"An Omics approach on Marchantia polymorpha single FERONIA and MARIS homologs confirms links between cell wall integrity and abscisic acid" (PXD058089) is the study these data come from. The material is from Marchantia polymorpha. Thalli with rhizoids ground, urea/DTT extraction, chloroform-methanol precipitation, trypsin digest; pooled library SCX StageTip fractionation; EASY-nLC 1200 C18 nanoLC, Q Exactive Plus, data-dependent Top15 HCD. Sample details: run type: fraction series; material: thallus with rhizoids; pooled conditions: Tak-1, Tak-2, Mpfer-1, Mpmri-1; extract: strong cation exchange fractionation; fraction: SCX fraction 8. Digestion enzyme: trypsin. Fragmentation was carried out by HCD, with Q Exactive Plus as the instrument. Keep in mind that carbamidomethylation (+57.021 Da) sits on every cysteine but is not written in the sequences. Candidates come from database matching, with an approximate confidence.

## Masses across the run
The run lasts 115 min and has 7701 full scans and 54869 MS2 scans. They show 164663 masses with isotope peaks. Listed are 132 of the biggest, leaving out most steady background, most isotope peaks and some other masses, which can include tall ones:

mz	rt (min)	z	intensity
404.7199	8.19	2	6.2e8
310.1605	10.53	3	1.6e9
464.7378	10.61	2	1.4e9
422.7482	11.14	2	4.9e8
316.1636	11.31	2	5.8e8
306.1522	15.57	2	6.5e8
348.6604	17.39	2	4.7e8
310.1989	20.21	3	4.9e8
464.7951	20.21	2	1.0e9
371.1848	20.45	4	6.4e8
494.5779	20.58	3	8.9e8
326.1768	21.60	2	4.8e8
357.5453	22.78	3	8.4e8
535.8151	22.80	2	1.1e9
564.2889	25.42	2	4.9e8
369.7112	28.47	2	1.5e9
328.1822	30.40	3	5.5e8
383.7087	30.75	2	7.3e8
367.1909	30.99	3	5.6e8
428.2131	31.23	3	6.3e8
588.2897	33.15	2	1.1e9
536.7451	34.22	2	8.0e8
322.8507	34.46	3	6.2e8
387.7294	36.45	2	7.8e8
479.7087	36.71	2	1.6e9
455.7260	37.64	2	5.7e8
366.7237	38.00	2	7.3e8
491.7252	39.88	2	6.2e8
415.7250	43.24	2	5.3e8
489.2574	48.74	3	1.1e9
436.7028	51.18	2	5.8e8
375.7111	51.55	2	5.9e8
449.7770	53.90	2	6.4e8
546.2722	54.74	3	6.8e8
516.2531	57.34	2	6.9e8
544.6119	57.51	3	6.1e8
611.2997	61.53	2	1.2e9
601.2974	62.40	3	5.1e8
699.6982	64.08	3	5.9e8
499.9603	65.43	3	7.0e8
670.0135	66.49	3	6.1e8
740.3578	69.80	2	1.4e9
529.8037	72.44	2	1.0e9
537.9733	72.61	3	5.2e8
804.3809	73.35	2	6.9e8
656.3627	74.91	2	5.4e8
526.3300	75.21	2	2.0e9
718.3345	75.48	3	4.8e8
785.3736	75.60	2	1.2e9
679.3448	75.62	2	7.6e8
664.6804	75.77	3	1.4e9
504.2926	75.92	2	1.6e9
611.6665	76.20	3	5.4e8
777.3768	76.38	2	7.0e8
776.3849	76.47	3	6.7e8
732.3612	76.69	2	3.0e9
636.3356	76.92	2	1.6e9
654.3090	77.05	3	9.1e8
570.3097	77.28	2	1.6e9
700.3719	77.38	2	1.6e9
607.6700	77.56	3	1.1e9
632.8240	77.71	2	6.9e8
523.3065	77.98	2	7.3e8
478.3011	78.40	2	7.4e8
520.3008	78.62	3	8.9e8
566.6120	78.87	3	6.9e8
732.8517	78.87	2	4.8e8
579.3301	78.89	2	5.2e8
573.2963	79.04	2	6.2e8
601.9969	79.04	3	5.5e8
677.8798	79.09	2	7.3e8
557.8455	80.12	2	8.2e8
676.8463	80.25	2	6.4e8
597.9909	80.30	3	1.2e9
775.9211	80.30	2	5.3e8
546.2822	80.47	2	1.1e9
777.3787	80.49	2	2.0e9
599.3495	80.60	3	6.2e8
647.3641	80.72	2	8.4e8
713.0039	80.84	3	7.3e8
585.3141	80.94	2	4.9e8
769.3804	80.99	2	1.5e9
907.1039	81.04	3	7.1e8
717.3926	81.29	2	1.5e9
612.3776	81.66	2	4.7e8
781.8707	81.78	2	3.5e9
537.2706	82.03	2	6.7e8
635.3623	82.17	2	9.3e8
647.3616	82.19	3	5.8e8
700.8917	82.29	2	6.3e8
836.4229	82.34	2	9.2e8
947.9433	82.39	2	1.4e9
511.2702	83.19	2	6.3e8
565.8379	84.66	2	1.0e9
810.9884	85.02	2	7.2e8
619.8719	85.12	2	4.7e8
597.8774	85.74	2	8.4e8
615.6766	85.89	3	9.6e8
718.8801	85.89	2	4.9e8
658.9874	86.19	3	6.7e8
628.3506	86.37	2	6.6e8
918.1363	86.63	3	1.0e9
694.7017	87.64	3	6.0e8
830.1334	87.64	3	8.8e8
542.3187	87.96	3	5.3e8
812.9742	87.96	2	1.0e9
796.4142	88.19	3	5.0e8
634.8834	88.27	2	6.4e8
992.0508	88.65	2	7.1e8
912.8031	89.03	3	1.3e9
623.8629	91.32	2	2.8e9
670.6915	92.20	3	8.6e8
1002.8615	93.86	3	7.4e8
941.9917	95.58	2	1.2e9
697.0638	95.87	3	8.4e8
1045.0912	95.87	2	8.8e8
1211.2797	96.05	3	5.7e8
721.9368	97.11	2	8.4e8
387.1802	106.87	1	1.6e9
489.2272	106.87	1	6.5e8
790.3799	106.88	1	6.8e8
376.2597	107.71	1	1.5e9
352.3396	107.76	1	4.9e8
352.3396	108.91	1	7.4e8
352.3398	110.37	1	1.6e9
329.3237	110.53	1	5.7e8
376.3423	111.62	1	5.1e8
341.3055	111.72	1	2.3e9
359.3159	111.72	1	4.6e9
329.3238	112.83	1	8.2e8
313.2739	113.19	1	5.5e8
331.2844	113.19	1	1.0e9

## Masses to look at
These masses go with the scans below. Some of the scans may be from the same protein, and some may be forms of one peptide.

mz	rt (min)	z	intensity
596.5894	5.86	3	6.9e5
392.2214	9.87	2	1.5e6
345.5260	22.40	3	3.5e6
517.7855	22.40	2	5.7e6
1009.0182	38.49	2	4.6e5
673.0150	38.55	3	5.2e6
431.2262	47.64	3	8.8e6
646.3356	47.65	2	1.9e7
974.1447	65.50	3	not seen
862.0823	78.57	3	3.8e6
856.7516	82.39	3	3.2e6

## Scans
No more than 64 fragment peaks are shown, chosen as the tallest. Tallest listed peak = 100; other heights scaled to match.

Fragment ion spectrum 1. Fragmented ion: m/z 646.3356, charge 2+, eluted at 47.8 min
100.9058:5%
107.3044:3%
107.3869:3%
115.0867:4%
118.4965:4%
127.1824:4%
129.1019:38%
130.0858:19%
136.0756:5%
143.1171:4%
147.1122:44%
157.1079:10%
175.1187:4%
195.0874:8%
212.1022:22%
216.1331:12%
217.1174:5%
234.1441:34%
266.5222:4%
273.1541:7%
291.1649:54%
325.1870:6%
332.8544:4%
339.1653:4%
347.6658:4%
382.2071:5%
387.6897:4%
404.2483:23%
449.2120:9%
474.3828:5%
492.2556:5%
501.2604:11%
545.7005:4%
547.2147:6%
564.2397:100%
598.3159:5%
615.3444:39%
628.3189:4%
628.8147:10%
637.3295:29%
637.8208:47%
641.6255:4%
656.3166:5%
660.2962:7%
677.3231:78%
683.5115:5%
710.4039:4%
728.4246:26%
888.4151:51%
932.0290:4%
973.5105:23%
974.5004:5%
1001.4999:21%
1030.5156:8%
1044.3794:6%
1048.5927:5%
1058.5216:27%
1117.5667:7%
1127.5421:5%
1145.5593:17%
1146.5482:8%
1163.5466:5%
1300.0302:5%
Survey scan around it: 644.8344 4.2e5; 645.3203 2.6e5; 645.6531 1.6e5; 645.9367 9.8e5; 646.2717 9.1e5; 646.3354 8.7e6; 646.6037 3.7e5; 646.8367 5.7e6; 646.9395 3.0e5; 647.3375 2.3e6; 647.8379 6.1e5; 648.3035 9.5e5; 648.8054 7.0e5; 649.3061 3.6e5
Fragment ions: b(4) (564.2397), b(5) (677.3231), y(3) (291.1649), b(7) (888.4151), precursor-NH3^2 (637.8208), y(1) (147.1122), y(6) (615.3444), y(1)-H2O (129.1019), y(2) (234.1441), precursor-H2O^2 (637.3295), b(9) (1058.5216), y(7) (728.4246), y(4) (404.2483), a(8) (973.5105), internal PN (212.1022), b(8) (1001.4999), y(1)-NH3 (130.0858), b(10) (1145.5593), y(2)-H2O (216.1331), b(3) (449.2120), y(3)-H2O (273.1541), b(5)-NH3 (660.2962), internal IPN (325.1870), b(4)-NH3 (547.2147), Imm-Y (136.0756), y(6)-NH3 (598.3159), internal PNLG (382.2071), y(2)-NH3 (217.1174), b(10)-H2O (1127.5421), b(5)^2 (339.1653), b(6)^2 (387.6897)
Rank 1: RYEDIPNLGSK, very high

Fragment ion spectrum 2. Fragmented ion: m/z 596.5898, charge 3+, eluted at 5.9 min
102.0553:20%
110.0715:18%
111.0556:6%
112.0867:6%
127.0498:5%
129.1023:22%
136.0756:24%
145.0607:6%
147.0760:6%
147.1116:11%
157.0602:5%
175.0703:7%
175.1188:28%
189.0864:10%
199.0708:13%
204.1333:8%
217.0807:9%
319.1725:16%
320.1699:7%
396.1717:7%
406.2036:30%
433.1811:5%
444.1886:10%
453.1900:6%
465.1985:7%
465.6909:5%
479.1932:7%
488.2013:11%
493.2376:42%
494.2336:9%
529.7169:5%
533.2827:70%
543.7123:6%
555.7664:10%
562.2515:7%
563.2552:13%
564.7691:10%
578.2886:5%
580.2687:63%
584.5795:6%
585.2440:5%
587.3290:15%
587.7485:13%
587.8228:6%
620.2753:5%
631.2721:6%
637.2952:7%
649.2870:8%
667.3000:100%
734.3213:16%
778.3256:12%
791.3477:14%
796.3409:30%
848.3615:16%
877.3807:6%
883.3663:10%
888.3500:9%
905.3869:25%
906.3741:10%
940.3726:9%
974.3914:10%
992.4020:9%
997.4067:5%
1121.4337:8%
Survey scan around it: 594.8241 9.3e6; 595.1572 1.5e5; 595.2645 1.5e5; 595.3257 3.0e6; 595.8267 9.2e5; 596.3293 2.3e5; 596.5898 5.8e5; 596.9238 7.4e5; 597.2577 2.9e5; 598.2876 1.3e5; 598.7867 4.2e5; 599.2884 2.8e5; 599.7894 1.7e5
Fragment ions: y(7) (667.3000), y(6) (580.2687), y(5) (493.2376), y(8) (796.3409), y(4) (406.2036), y(1) (175.1188), b(9) (905.3869), Imm-Y (136.0756), Imm-E (102.0553), b(6) (734.3213), b(8) (848.3615), y(3) (319.1725), b(7) (791.3477), b(4) (563.2552), internal SE-H2O (199.0708), y(8)-H2O (778.3256), b(10)-NH3^2 (488.2013), b(10)-H2O (974.3914), y(9) (883.3663), internal SE-CO (189.0864), b(9)-H2O^2 (444.1886), b(9)-NH3 (888.3500), internal SE (217.0807), b(10) (992.4020), y(7)-H2O (649.2870), b(7)^2 (396.1717), internal SS (175.0703), b(2) (320.1699), y(6)-H2O (562.2515), b(9)^2 (453.1900), internal GS (145.0607), Imm-R-NH3 (112.0867), internal SS-CO (147.0760), b(5) (620.2753), y(11) (997.4067), internal GS-H2O (127.0498), y(9)-H2O^2 (433.1811), internal SS-H2O (157.0602)
Rank 1: YRQDGNGGGSESSSSGSR, very high

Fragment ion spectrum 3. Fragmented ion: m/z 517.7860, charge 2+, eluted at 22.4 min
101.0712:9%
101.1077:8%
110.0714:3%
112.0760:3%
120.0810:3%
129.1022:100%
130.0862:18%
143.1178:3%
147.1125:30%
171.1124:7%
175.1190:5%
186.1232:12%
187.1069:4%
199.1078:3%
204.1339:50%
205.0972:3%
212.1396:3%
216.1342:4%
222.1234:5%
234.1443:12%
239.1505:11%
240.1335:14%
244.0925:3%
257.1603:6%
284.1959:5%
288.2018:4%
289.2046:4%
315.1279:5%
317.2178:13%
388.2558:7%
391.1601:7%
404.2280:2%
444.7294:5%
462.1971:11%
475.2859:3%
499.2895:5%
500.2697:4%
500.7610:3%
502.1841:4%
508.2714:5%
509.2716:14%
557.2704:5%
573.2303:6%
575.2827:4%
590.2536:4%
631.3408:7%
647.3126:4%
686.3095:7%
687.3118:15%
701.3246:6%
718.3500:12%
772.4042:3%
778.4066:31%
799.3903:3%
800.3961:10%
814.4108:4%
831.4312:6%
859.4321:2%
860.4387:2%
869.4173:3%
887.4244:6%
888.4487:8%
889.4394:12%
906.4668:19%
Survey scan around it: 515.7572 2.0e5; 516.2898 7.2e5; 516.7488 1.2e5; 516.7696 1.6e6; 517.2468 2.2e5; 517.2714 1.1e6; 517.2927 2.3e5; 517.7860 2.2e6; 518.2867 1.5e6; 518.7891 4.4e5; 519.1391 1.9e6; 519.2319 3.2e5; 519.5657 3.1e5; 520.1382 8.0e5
Fragment ions: y(1)-H2O (129.1022), y(2) (204.1339), y(7) (778.4066), y(1) (147.1125), y(8) (906.4668), y(1)-NH3 (130.0862), b(2)-NH3 (240.1335), precursor-NH3^2 (509.2716), y(3) (317.2178), b(6) (718.3500), y(8)-NH3 (889.4394), y(2)-H2O (186.1232), b(2)-H2O (239.1505), internal FDQA (462.1971), Imm-Q (101.0712), b(8) (888.4487), a(1) (101.1077), y(6) (631.3408), internal QFD (391.1601), y(4) (388.2558), internal IG (171.1124), b(7) (831.4312), b(6)-NH3 (701.3246), b(2) (257.1603), internal DQA (315.1279), y(5)-NH3 (499.2895), b(8)^2 (444.7294), y(2)-NH3 (187.1069), b(5) (647.3126), b(7)-NH3 (814.4108), internal IG-CO (143.1178), internal DQ (244.0925), Imm-F (120.0810), b(3) (404.2280)
Rank 1: KQFDQAIGK, very high

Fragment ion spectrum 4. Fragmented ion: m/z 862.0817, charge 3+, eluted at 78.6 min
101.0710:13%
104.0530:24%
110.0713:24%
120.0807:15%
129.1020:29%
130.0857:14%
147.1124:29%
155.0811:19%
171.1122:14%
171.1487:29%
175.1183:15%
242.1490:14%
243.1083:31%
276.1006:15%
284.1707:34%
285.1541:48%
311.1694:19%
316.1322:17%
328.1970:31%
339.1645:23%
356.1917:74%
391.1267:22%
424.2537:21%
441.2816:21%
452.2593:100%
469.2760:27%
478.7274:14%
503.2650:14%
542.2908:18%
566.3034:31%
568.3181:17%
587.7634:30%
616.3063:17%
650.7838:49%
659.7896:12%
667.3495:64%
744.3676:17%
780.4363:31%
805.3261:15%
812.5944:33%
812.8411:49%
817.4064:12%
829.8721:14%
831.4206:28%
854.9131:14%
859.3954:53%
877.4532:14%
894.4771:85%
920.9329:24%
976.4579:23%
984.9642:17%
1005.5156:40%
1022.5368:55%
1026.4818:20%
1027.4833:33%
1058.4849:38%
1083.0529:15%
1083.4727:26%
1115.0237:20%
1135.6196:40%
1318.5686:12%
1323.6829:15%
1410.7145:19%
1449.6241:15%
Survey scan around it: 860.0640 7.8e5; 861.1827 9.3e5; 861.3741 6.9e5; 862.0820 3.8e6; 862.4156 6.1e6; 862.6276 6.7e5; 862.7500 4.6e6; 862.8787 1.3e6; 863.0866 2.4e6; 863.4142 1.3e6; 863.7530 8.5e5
Fragment ions: y(4) (452.2593), y(8) (894.4771), b(4) (356.1917), y(6) (667.3495), y(9) (1022.5368), b(8) (859.3954), b(3) (285.1541), y(10) (1135.6196), y(9)-NH3 (1005.5156), y(19)^2 (1058.4849), y(2) (284.1707), b(10) (1027.4833), a(4) (328.1970), internal QN (243.1083), y(5) (566.3034), y(7) (780.4363), y(1)-H2O (129.1020), y(1) (147.1124), b(5) (469.2760), y(17)^2 (920.9329), Imm-H (110.0713), Imm-M (104.0530), y(18)-NH3^2 (976.4579), b(4)-NH3 (339.1645), internal M[Oxidation]QD (391.1267), a(5) (441.2816), y(20)^2 (1115.0237), y(19)-CH4SO^2 (1026.4818), y(13) (1410.7145), b(6) (616.3063), b(7) (744.3676), y(10)^2 (568.3181), y(18)^2 (984.9642), internal PAM[Oxidation] (316.1322), internal M[Oxidation]Q (276.1006), b(14) (1449.6241), y(12) (1323.6829), internal LQ (242.1490), y(16)-NH3^2 (854.9131), y(8)-NH3 (877.4532), y(1)-NH3 (130.0857), b(2) (171.1122), Imm-Q (101.0710), b(13) (1318.5686)
Rank 1: LGNALM[Oxidation]QDPAM[Oxidation]SGMLQNLTNPAHK, very high

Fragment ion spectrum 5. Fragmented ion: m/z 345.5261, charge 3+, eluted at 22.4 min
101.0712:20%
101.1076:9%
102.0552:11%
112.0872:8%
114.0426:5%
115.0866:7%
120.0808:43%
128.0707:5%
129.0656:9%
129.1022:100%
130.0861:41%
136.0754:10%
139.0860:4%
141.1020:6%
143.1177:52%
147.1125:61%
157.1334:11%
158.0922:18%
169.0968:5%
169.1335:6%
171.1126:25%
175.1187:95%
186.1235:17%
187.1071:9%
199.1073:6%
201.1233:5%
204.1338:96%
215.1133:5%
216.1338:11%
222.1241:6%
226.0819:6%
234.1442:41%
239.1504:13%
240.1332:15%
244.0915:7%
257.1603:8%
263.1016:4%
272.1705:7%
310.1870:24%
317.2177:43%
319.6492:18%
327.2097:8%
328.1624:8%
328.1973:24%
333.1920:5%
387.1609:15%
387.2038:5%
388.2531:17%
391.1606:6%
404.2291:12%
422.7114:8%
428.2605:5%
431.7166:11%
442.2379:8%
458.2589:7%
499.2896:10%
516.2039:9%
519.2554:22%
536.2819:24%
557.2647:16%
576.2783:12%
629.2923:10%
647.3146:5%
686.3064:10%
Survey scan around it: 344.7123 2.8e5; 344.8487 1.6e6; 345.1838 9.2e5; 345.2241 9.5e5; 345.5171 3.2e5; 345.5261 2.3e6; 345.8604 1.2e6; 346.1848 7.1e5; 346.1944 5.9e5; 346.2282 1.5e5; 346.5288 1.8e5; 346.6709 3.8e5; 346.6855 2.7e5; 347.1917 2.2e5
Same neutral mass as scan 3, in a different charge state and at about the same time. Recurring here: scan 3's b(2), b(3), b(5), y(1), y(2), y(3) and y(4).
Fragment ions: y(1)-H2O (129.1022), y(2) (204.1338), y(1) (147.1125), b(2)-H2O^2 (120.0808), y(3) (317.2177), y(1)-NH3 (130.0861), b(4) (519.2554), Imm-Q (101.0712), y(2)-H2O (186.1235), y(4) (388.2531), b(2)-NH3 (240.1332), b(2)-H2O (239.1504), b(3) (404.2291), y(5)-NH3 (499.2896), a(1) (101.1076), y(2)-NH3 (187.1071), b(2) (257.1603), internal QFD (391.1606), b(5) (647.3146), b(3)-NH3 (387.2038)
Rank 1: KQFDQAIGK, very high

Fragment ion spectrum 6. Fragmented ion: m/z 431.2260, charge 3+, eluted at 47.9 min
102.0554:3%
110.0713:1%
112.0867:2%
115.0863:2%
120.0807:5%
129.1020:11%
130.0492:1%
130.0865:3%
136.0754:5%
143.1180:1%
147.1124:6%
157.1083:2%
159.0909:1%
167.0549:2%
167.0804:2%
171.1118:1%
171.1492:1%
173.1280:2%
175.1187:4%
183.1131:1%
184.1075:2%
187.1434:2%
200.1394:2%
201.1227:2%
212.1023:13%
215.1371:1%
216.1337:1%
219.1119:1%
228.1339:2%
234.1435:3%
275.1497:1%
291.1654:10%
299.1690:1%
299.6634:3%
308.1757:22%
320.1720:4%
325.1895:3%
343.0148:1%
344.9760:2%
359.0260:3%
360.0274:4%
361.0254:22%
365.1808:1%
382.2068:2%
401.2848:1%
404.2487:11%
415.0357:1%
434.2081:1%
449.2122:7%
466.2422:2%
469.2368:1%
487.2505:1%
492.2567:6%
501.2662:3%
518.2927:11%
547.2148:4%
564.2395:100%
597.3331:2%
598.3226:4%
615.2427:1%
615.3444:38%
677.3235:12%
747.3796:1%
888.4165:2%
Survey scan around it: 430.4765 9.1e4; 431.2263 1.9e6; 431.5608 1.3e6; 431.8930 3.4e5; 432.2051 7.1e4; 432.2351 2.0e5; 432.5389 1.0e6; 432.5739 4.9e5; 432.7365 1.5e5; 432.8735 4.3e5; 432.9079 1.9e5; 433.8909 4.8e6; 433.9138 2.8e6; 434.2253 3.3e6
The same neutral mass as scan 1, in a different charge state and at about the same time. Recurring here: scan 1's b(4), b(5), b(7), y(1), y(2), y(3), y(4) and y(6).
Fragment ions: b(4) (564.2395), y(6) (615.3444), y(6)^2 (308.1757), internal PN (212.1023), b(5) (677.3235), y(1)-H2O (129.1020), y(5) (518.2927), y(4) (404.2487), y(3) (291.1654), b(3) (449.2122), y(1) (147.1124), Imm-Y (136.0754), b(4)-NH3 (547.2148), b(2) (320.1720), y(6)-NH3 (598.3226), y(6)-NH3^2 (299.6634), y(1)-NH3 (130.0865), y(2) (234.1435), Imm-E (102.0554), internal NL-CO (200.1394), internal PNLG (382.2068), internal PN-CO (184.1075), y(6)-H2O (597.3331), b(7) (888.4165), Imm-R-NH3 (112.0867), internal NL (228.1339), internal LG-CO (143.1180), y(2)-H2O (216.1337), internal LG (171.1118), internal PNLGS (469.2368), y(6)-H2O^2 (299.1690)
Rank 1: RYEDIPNLGSK, very high

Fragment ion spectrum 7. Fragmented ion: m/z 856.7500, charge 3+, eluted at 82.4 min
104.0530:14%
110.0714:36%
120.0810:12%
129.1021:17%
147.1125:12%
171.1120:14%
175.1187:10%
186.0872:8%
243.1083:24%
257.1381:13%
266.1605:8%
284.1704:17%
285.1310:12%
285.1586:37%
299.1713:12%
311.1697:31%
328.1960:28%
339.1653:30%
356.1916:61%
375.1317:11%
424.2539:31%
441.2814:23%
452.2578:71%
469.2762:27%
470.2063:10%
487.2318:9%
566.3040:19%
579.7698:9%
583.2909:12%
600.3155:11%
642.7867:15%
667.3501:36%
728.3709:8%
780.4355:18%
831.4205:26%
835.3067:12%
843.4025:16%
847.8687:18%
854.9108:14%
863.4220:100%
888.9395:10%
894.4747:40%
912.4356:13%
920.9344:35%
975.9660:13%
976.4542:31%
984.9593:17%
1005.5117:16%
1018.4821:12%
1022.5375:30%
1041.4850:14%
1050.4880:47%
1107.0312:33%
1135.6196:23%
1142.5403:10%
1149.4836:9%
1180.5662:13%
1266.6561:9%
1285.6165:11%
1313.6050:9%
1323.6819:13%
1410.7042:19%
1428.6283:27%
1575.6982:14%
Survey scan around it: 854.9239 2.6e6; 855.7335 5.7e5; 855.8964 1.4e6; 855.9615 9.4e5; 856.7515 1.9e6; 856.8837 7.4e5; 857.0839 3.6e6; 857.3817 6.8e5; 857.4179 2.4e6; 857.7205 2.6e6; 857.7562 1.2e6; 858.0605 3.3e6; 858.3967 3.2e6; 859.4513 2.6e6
Against scan 4, this peptide measures about 16.00 Da lighter. Shared peaks include scan 4's y(7), y(8), y(9), y(10), y(12), y(13), y(17)^2 and y(18)^2. Shifted by that mass, divided by the ion's charge: scan 4's b(6) to 600.3155, b(7) to 728.3709, b(8) to 843.4025, y(19)^2 to 1050.4880, y(20)^2 to 1107.0312.
Fragment ions: y(16)^2 (863.4220), y(4) (452.2578), b(4) (356.1916), y(19)^2 (1050.4880), y(8) (894.4747), b(3) (285.1586), y(6) (667.3501), Imm-H (110.0714), y(17)^2 (920.9344), y(20)^2 (1107.0312), y(18)-NH3^2 (976.4542), y(9) (1022.5375), b(4)-NH3 (339.1653), a(4) (328.1960), b(5) (469.2762), y(16)-CH4SO^2 (831.4205), internal QN (243.1083), a(5) (441.2814), y(10) (1135.6196), y(13) (1410.7042), y(5) (566.3040), y(7) (780.4355), y(2) (284.1704), y(18)^2 (984.9593), y(1)-H2O (129.1021), y(9)-NH3 (1005.5117), b(8) (843.4025), y(19)-H2O^2 (1041.4850), b(2) (171.1120), y(16)-NH3^2 (854.9108), Imm-M (104.0530), y(12) (1323.6819), y(18)-H2O^2 (975.9660), y(1) (147.1125), internal NAL (299.1713), y(19)-CH4SO^2 (1018.4821), b(6)-NH3 (583.2909), b(6) (600.3155), internal MQD (375.1317), y(17)-CH4SO^2 (888.9395), y(21)^2 (1142.5403), y(11) (1266.6561), internal MLQN (487.2318), y(2)-H2O (266.1605), internal NA (186.0872), b(7) (728.3709)
Rank 1: LGNALMQDPAM[Oxidation]SGMLQNLTNPAHK, very high

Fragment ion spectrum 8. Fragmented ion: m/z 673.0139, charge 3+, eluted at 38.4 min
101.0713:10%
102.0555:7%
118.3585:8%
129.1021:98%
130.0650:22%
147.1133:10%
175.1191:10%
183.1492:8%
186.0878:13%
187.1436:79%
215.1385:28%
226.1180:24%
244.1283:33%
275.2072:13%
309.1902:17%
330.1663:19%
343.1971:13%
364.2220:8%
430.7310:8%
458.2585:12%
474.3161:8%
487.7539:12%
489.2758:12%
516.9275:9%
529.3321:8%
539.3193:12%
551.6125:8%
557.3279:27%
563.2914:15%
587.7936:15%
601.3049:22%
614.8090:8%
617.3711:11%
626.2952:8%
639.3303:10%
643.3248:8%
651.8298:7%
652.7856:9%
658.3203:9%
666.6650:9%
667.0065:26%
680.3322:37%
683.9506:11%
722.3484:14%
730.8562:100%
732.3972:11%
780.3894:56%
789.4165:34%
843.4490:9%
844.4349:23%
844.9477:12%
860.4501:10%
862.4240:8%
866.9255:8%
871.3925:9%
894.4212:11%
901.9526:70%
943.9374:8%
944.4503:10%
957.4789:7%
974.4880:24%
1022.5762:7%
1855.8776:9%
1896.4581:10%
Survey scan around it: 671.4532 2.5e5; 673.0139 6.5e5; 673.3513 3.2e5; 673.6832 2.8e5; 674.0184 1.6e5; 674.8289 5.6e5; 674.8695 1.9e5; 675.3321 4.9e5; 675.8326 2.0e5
Fragment ions: y(14)^2 (730.8562), a(2) (187.1436), y(17)^2 (901.9526), y(15)^2 (780.3894), y(13)^2 (680.3322), y(7) (789.4165), internal DK (244.1283), b(2) (215.1385), b(5) (557.3279), precursor-H2O^3 (667.0065), y(9) (974.4880), y(16)^2 (844.4349), b(3) (330.1663), y(5)^2 (309.1902), y(11)^2 (587.7936), y(16)^3 (563.2914), y(14)-NH3^2 (722.3484), internal GQ (186.0878), internal DKV (343.1971), y(9)^2 (487.7539), y(4) (489.2758), b(4) (458.2585), b(5)-H2O (539.3193), y(6) (732.3972), y(5) (617.3711), y(18)^3 (639.3303), y(1) (175.1191), y(8) (860.4501), Imm-Q (101.0713), b(8) (843.4490), b(12)^2 (614.8090), b(13)^2 (643.3248), y(8)^2 (430.7310), a(5) (529.3321), Imm-E (102.0555), y(12)^2 (651.8298), y(9)-NH3 (957.4789)
Rank 1: TLDKVTGQAENAGDKVQSR, very high

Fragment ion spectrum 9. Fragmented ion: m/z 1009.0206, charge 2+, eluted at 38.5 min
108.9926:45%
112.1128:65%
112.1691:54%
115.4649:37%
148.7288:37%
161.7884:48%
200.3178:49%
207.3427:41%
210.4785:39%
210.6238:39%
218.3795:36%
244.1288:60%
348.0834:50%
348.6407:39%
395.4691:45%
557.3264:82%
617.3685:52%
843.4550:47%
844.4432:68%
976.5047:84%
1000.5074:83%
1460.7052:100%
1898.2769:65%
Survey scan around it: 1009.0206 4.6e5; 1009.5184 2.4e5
The same neutral mass as scan 8, in a different charge state and at about the same time. Recurring here: that scan's b(5), b(8), y(5) and y(16)^2.
Fragment ions: y(14) (1460.7052), precursor-NH3^2 (1000.5074), b(5) (557.3264), y(16)^2 (844.4432), y(5) (617.3685), b(8) (843.4550)
Rank 1: TLDKVTGQAENAGDKVQSR, low

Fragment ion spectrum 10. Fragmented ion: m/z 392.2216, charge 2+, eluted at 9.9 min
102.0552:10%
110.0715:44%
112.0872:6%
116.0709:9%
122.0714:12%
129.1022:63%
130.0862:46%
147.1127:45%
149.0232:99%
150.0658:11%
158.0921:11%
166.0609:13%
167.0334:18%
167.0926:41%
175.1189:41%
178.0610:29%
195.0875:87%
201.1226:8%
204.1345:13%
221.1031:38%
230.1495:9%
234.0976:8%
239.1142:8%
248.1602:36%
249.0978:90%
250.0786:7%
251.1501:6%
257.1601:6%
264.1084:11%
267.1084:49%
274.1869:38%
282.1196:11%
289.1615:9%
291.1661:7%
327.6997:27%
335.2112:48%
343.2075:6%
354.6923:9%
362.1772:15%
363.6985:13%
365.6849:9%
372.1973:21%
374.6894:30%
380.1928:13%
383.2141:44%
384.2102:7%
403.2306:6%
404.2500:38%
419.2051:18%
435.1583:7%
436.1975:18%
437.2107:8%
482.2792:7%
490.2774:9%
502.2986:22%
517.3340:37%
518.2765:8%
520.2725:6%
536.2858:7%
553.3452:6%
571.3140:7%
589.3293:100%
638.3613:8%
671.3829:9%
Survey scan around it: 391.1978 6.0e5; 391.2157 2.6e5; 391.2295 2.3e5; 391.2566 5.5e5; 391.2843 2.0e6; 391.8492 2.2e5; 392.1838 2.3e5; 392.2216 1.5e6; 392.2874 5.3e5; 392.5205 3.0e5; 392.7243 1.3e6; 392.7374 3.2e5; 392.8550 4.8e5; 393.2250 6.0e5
Fragment ions: b(2)-H2O (249.0978), y(1)-H2O (129.1022), b(2) (267.1084), y(1)-NH3 (130.0862), y(1) (147.1127), precursor-H2O^2 (383.2141), Imm-H (110.0715), y(4) (404.2500), y(5) (517.3340), y(2) (248.1602), y(6)^2 (327.6997), b(4)-H2O (419.2051), b(3) (380.1928), a(1) (102.0552), y(2)-H2O (230.1495), b(4) (437.2107), a(2) (239.1142), b(5)-H2O (518.2765), b(5) (536.2858)
Rank 1: EHLGVTK, very high

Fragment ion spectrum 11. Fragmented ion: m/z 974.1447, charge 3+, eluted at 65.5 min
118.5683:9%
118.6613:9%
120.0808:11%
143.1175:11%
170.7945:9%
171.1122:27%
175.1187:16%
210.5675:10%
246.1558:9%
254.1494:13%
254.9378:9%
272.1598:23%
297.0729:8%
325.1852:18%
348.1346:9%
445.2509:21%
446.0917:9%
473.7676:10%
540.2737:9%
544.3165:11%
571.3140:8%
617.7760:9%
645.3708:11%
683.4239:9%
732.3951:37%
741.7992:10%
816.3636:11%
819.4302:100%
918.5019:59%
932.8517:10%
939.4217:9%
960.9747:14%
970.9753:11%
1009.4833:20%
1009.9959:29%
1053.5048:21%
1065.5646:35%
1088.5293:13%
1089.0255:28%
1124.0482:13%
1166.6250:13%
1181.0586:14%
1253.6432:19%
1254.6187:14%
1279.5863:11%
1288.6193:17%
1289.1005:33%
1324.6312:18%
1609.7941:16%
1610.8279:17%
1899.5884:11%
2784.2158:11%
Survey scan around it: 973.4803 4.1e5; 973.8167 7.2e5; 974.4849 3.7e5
Fragment ions: y(8) (819.4302), y(9) (918.5019), y(7) (732.3951), y(10) (1065.5646), y(22)^2 iso1 (1089.0255), b(2) (171.1122), b(3) (272.1598), y(4) (445.2509), y(20)^2 (1009.4833), y(12) (1253.6432), b(4)-H2O (325.1852), y(26)^2 (1288.6193), y(16) (1609.7941), y(1) (175.1187), y(24)^2 (1181.0586), y(19)^2 (960.9747), y(11) (1166.6250), b(3)-H2O (254.1494), y(22)^2 (1088.5293), y(23)^2 (1124.0482), a(2) (143.1175), Imm-F (120.0808), y(5) (544.3165), y(6) (645.3708), y(2) (246.1558), b(6)-H2O (540.2737)
Rank 1: VATASQNAASPHSSPSTASTFVSSTVAQAR isolated at M+2, low; VATASQN[Deamidated]AASPHSSPSTASTFVSSTVAQAR isolated at M+1, very low; VATASQ[Deamidated]NAASPHSSPSTASTFVSSTVAQAR isolated at M+1, very low

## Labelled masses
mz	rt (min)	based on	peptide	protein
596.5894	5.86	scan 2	YRQDGNGGGSESSSSGSR	Proline iminopeptidase (A0A176WNG1)
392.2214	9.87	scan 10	EHLGVTK	Proline iminopeptidase (A0A176WNG1)
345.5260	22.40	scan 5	KQFDQAIGK	Uncharacterized protein (A0A176VNK7)
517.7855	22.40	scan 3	KQFDQAIGK	Uncharacterized protein (A0A176VNK7)
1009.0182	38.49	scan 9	TLDKVTGQAENAGDKVQSR (uncertain)	Uncharacterized protein (A0A176VNK7), if the peptide is right
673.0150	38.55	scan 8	TLDKVTGQAENAGDKVQSR	Uncharacterized protein (A0A176VNK7)
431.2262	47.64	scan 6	RYEDIPNLGSK	Complex III subunit 9 (A0AAF6BVU0)
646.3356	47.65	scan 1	RYEDIPNLGSK	Complex III subunit 9 (A0AAF6BVU0)
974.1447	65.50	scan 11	VATASQNAASPHSSPSTASTFVSSTVAQAR isolated at M+2 (uncertain)	Proline iminopeptidase (A0A176WNG1)
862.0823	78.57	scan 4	LGNALM[Oxidation]QDPAM[Oxidation]SGMLQNLTNPAHK	Uncharacterized protein (A0A176VXI4)
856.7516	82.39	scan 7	LGNALMQDPAM[Oxidation]SGMLQNLTNPAHK	Uncharacterized protein (A0A176VXI4)

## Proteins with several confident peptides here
- Scans 2, 10 and 11: 3 peptides of Proline iminopeptidase (AXG93_3205s1060, A0A176WNG1). These scans cover residues 87-104, 206-212 and 347-376 of its 464 residues.
- Scans 3, 5 and 8: 2 peptides of Uncharacterized protein (AXG93_1478s1080, A0A176VNK7). These scans cover residues 176-194 and 222-230 of its 241 residues. Scan 9 may belong here too.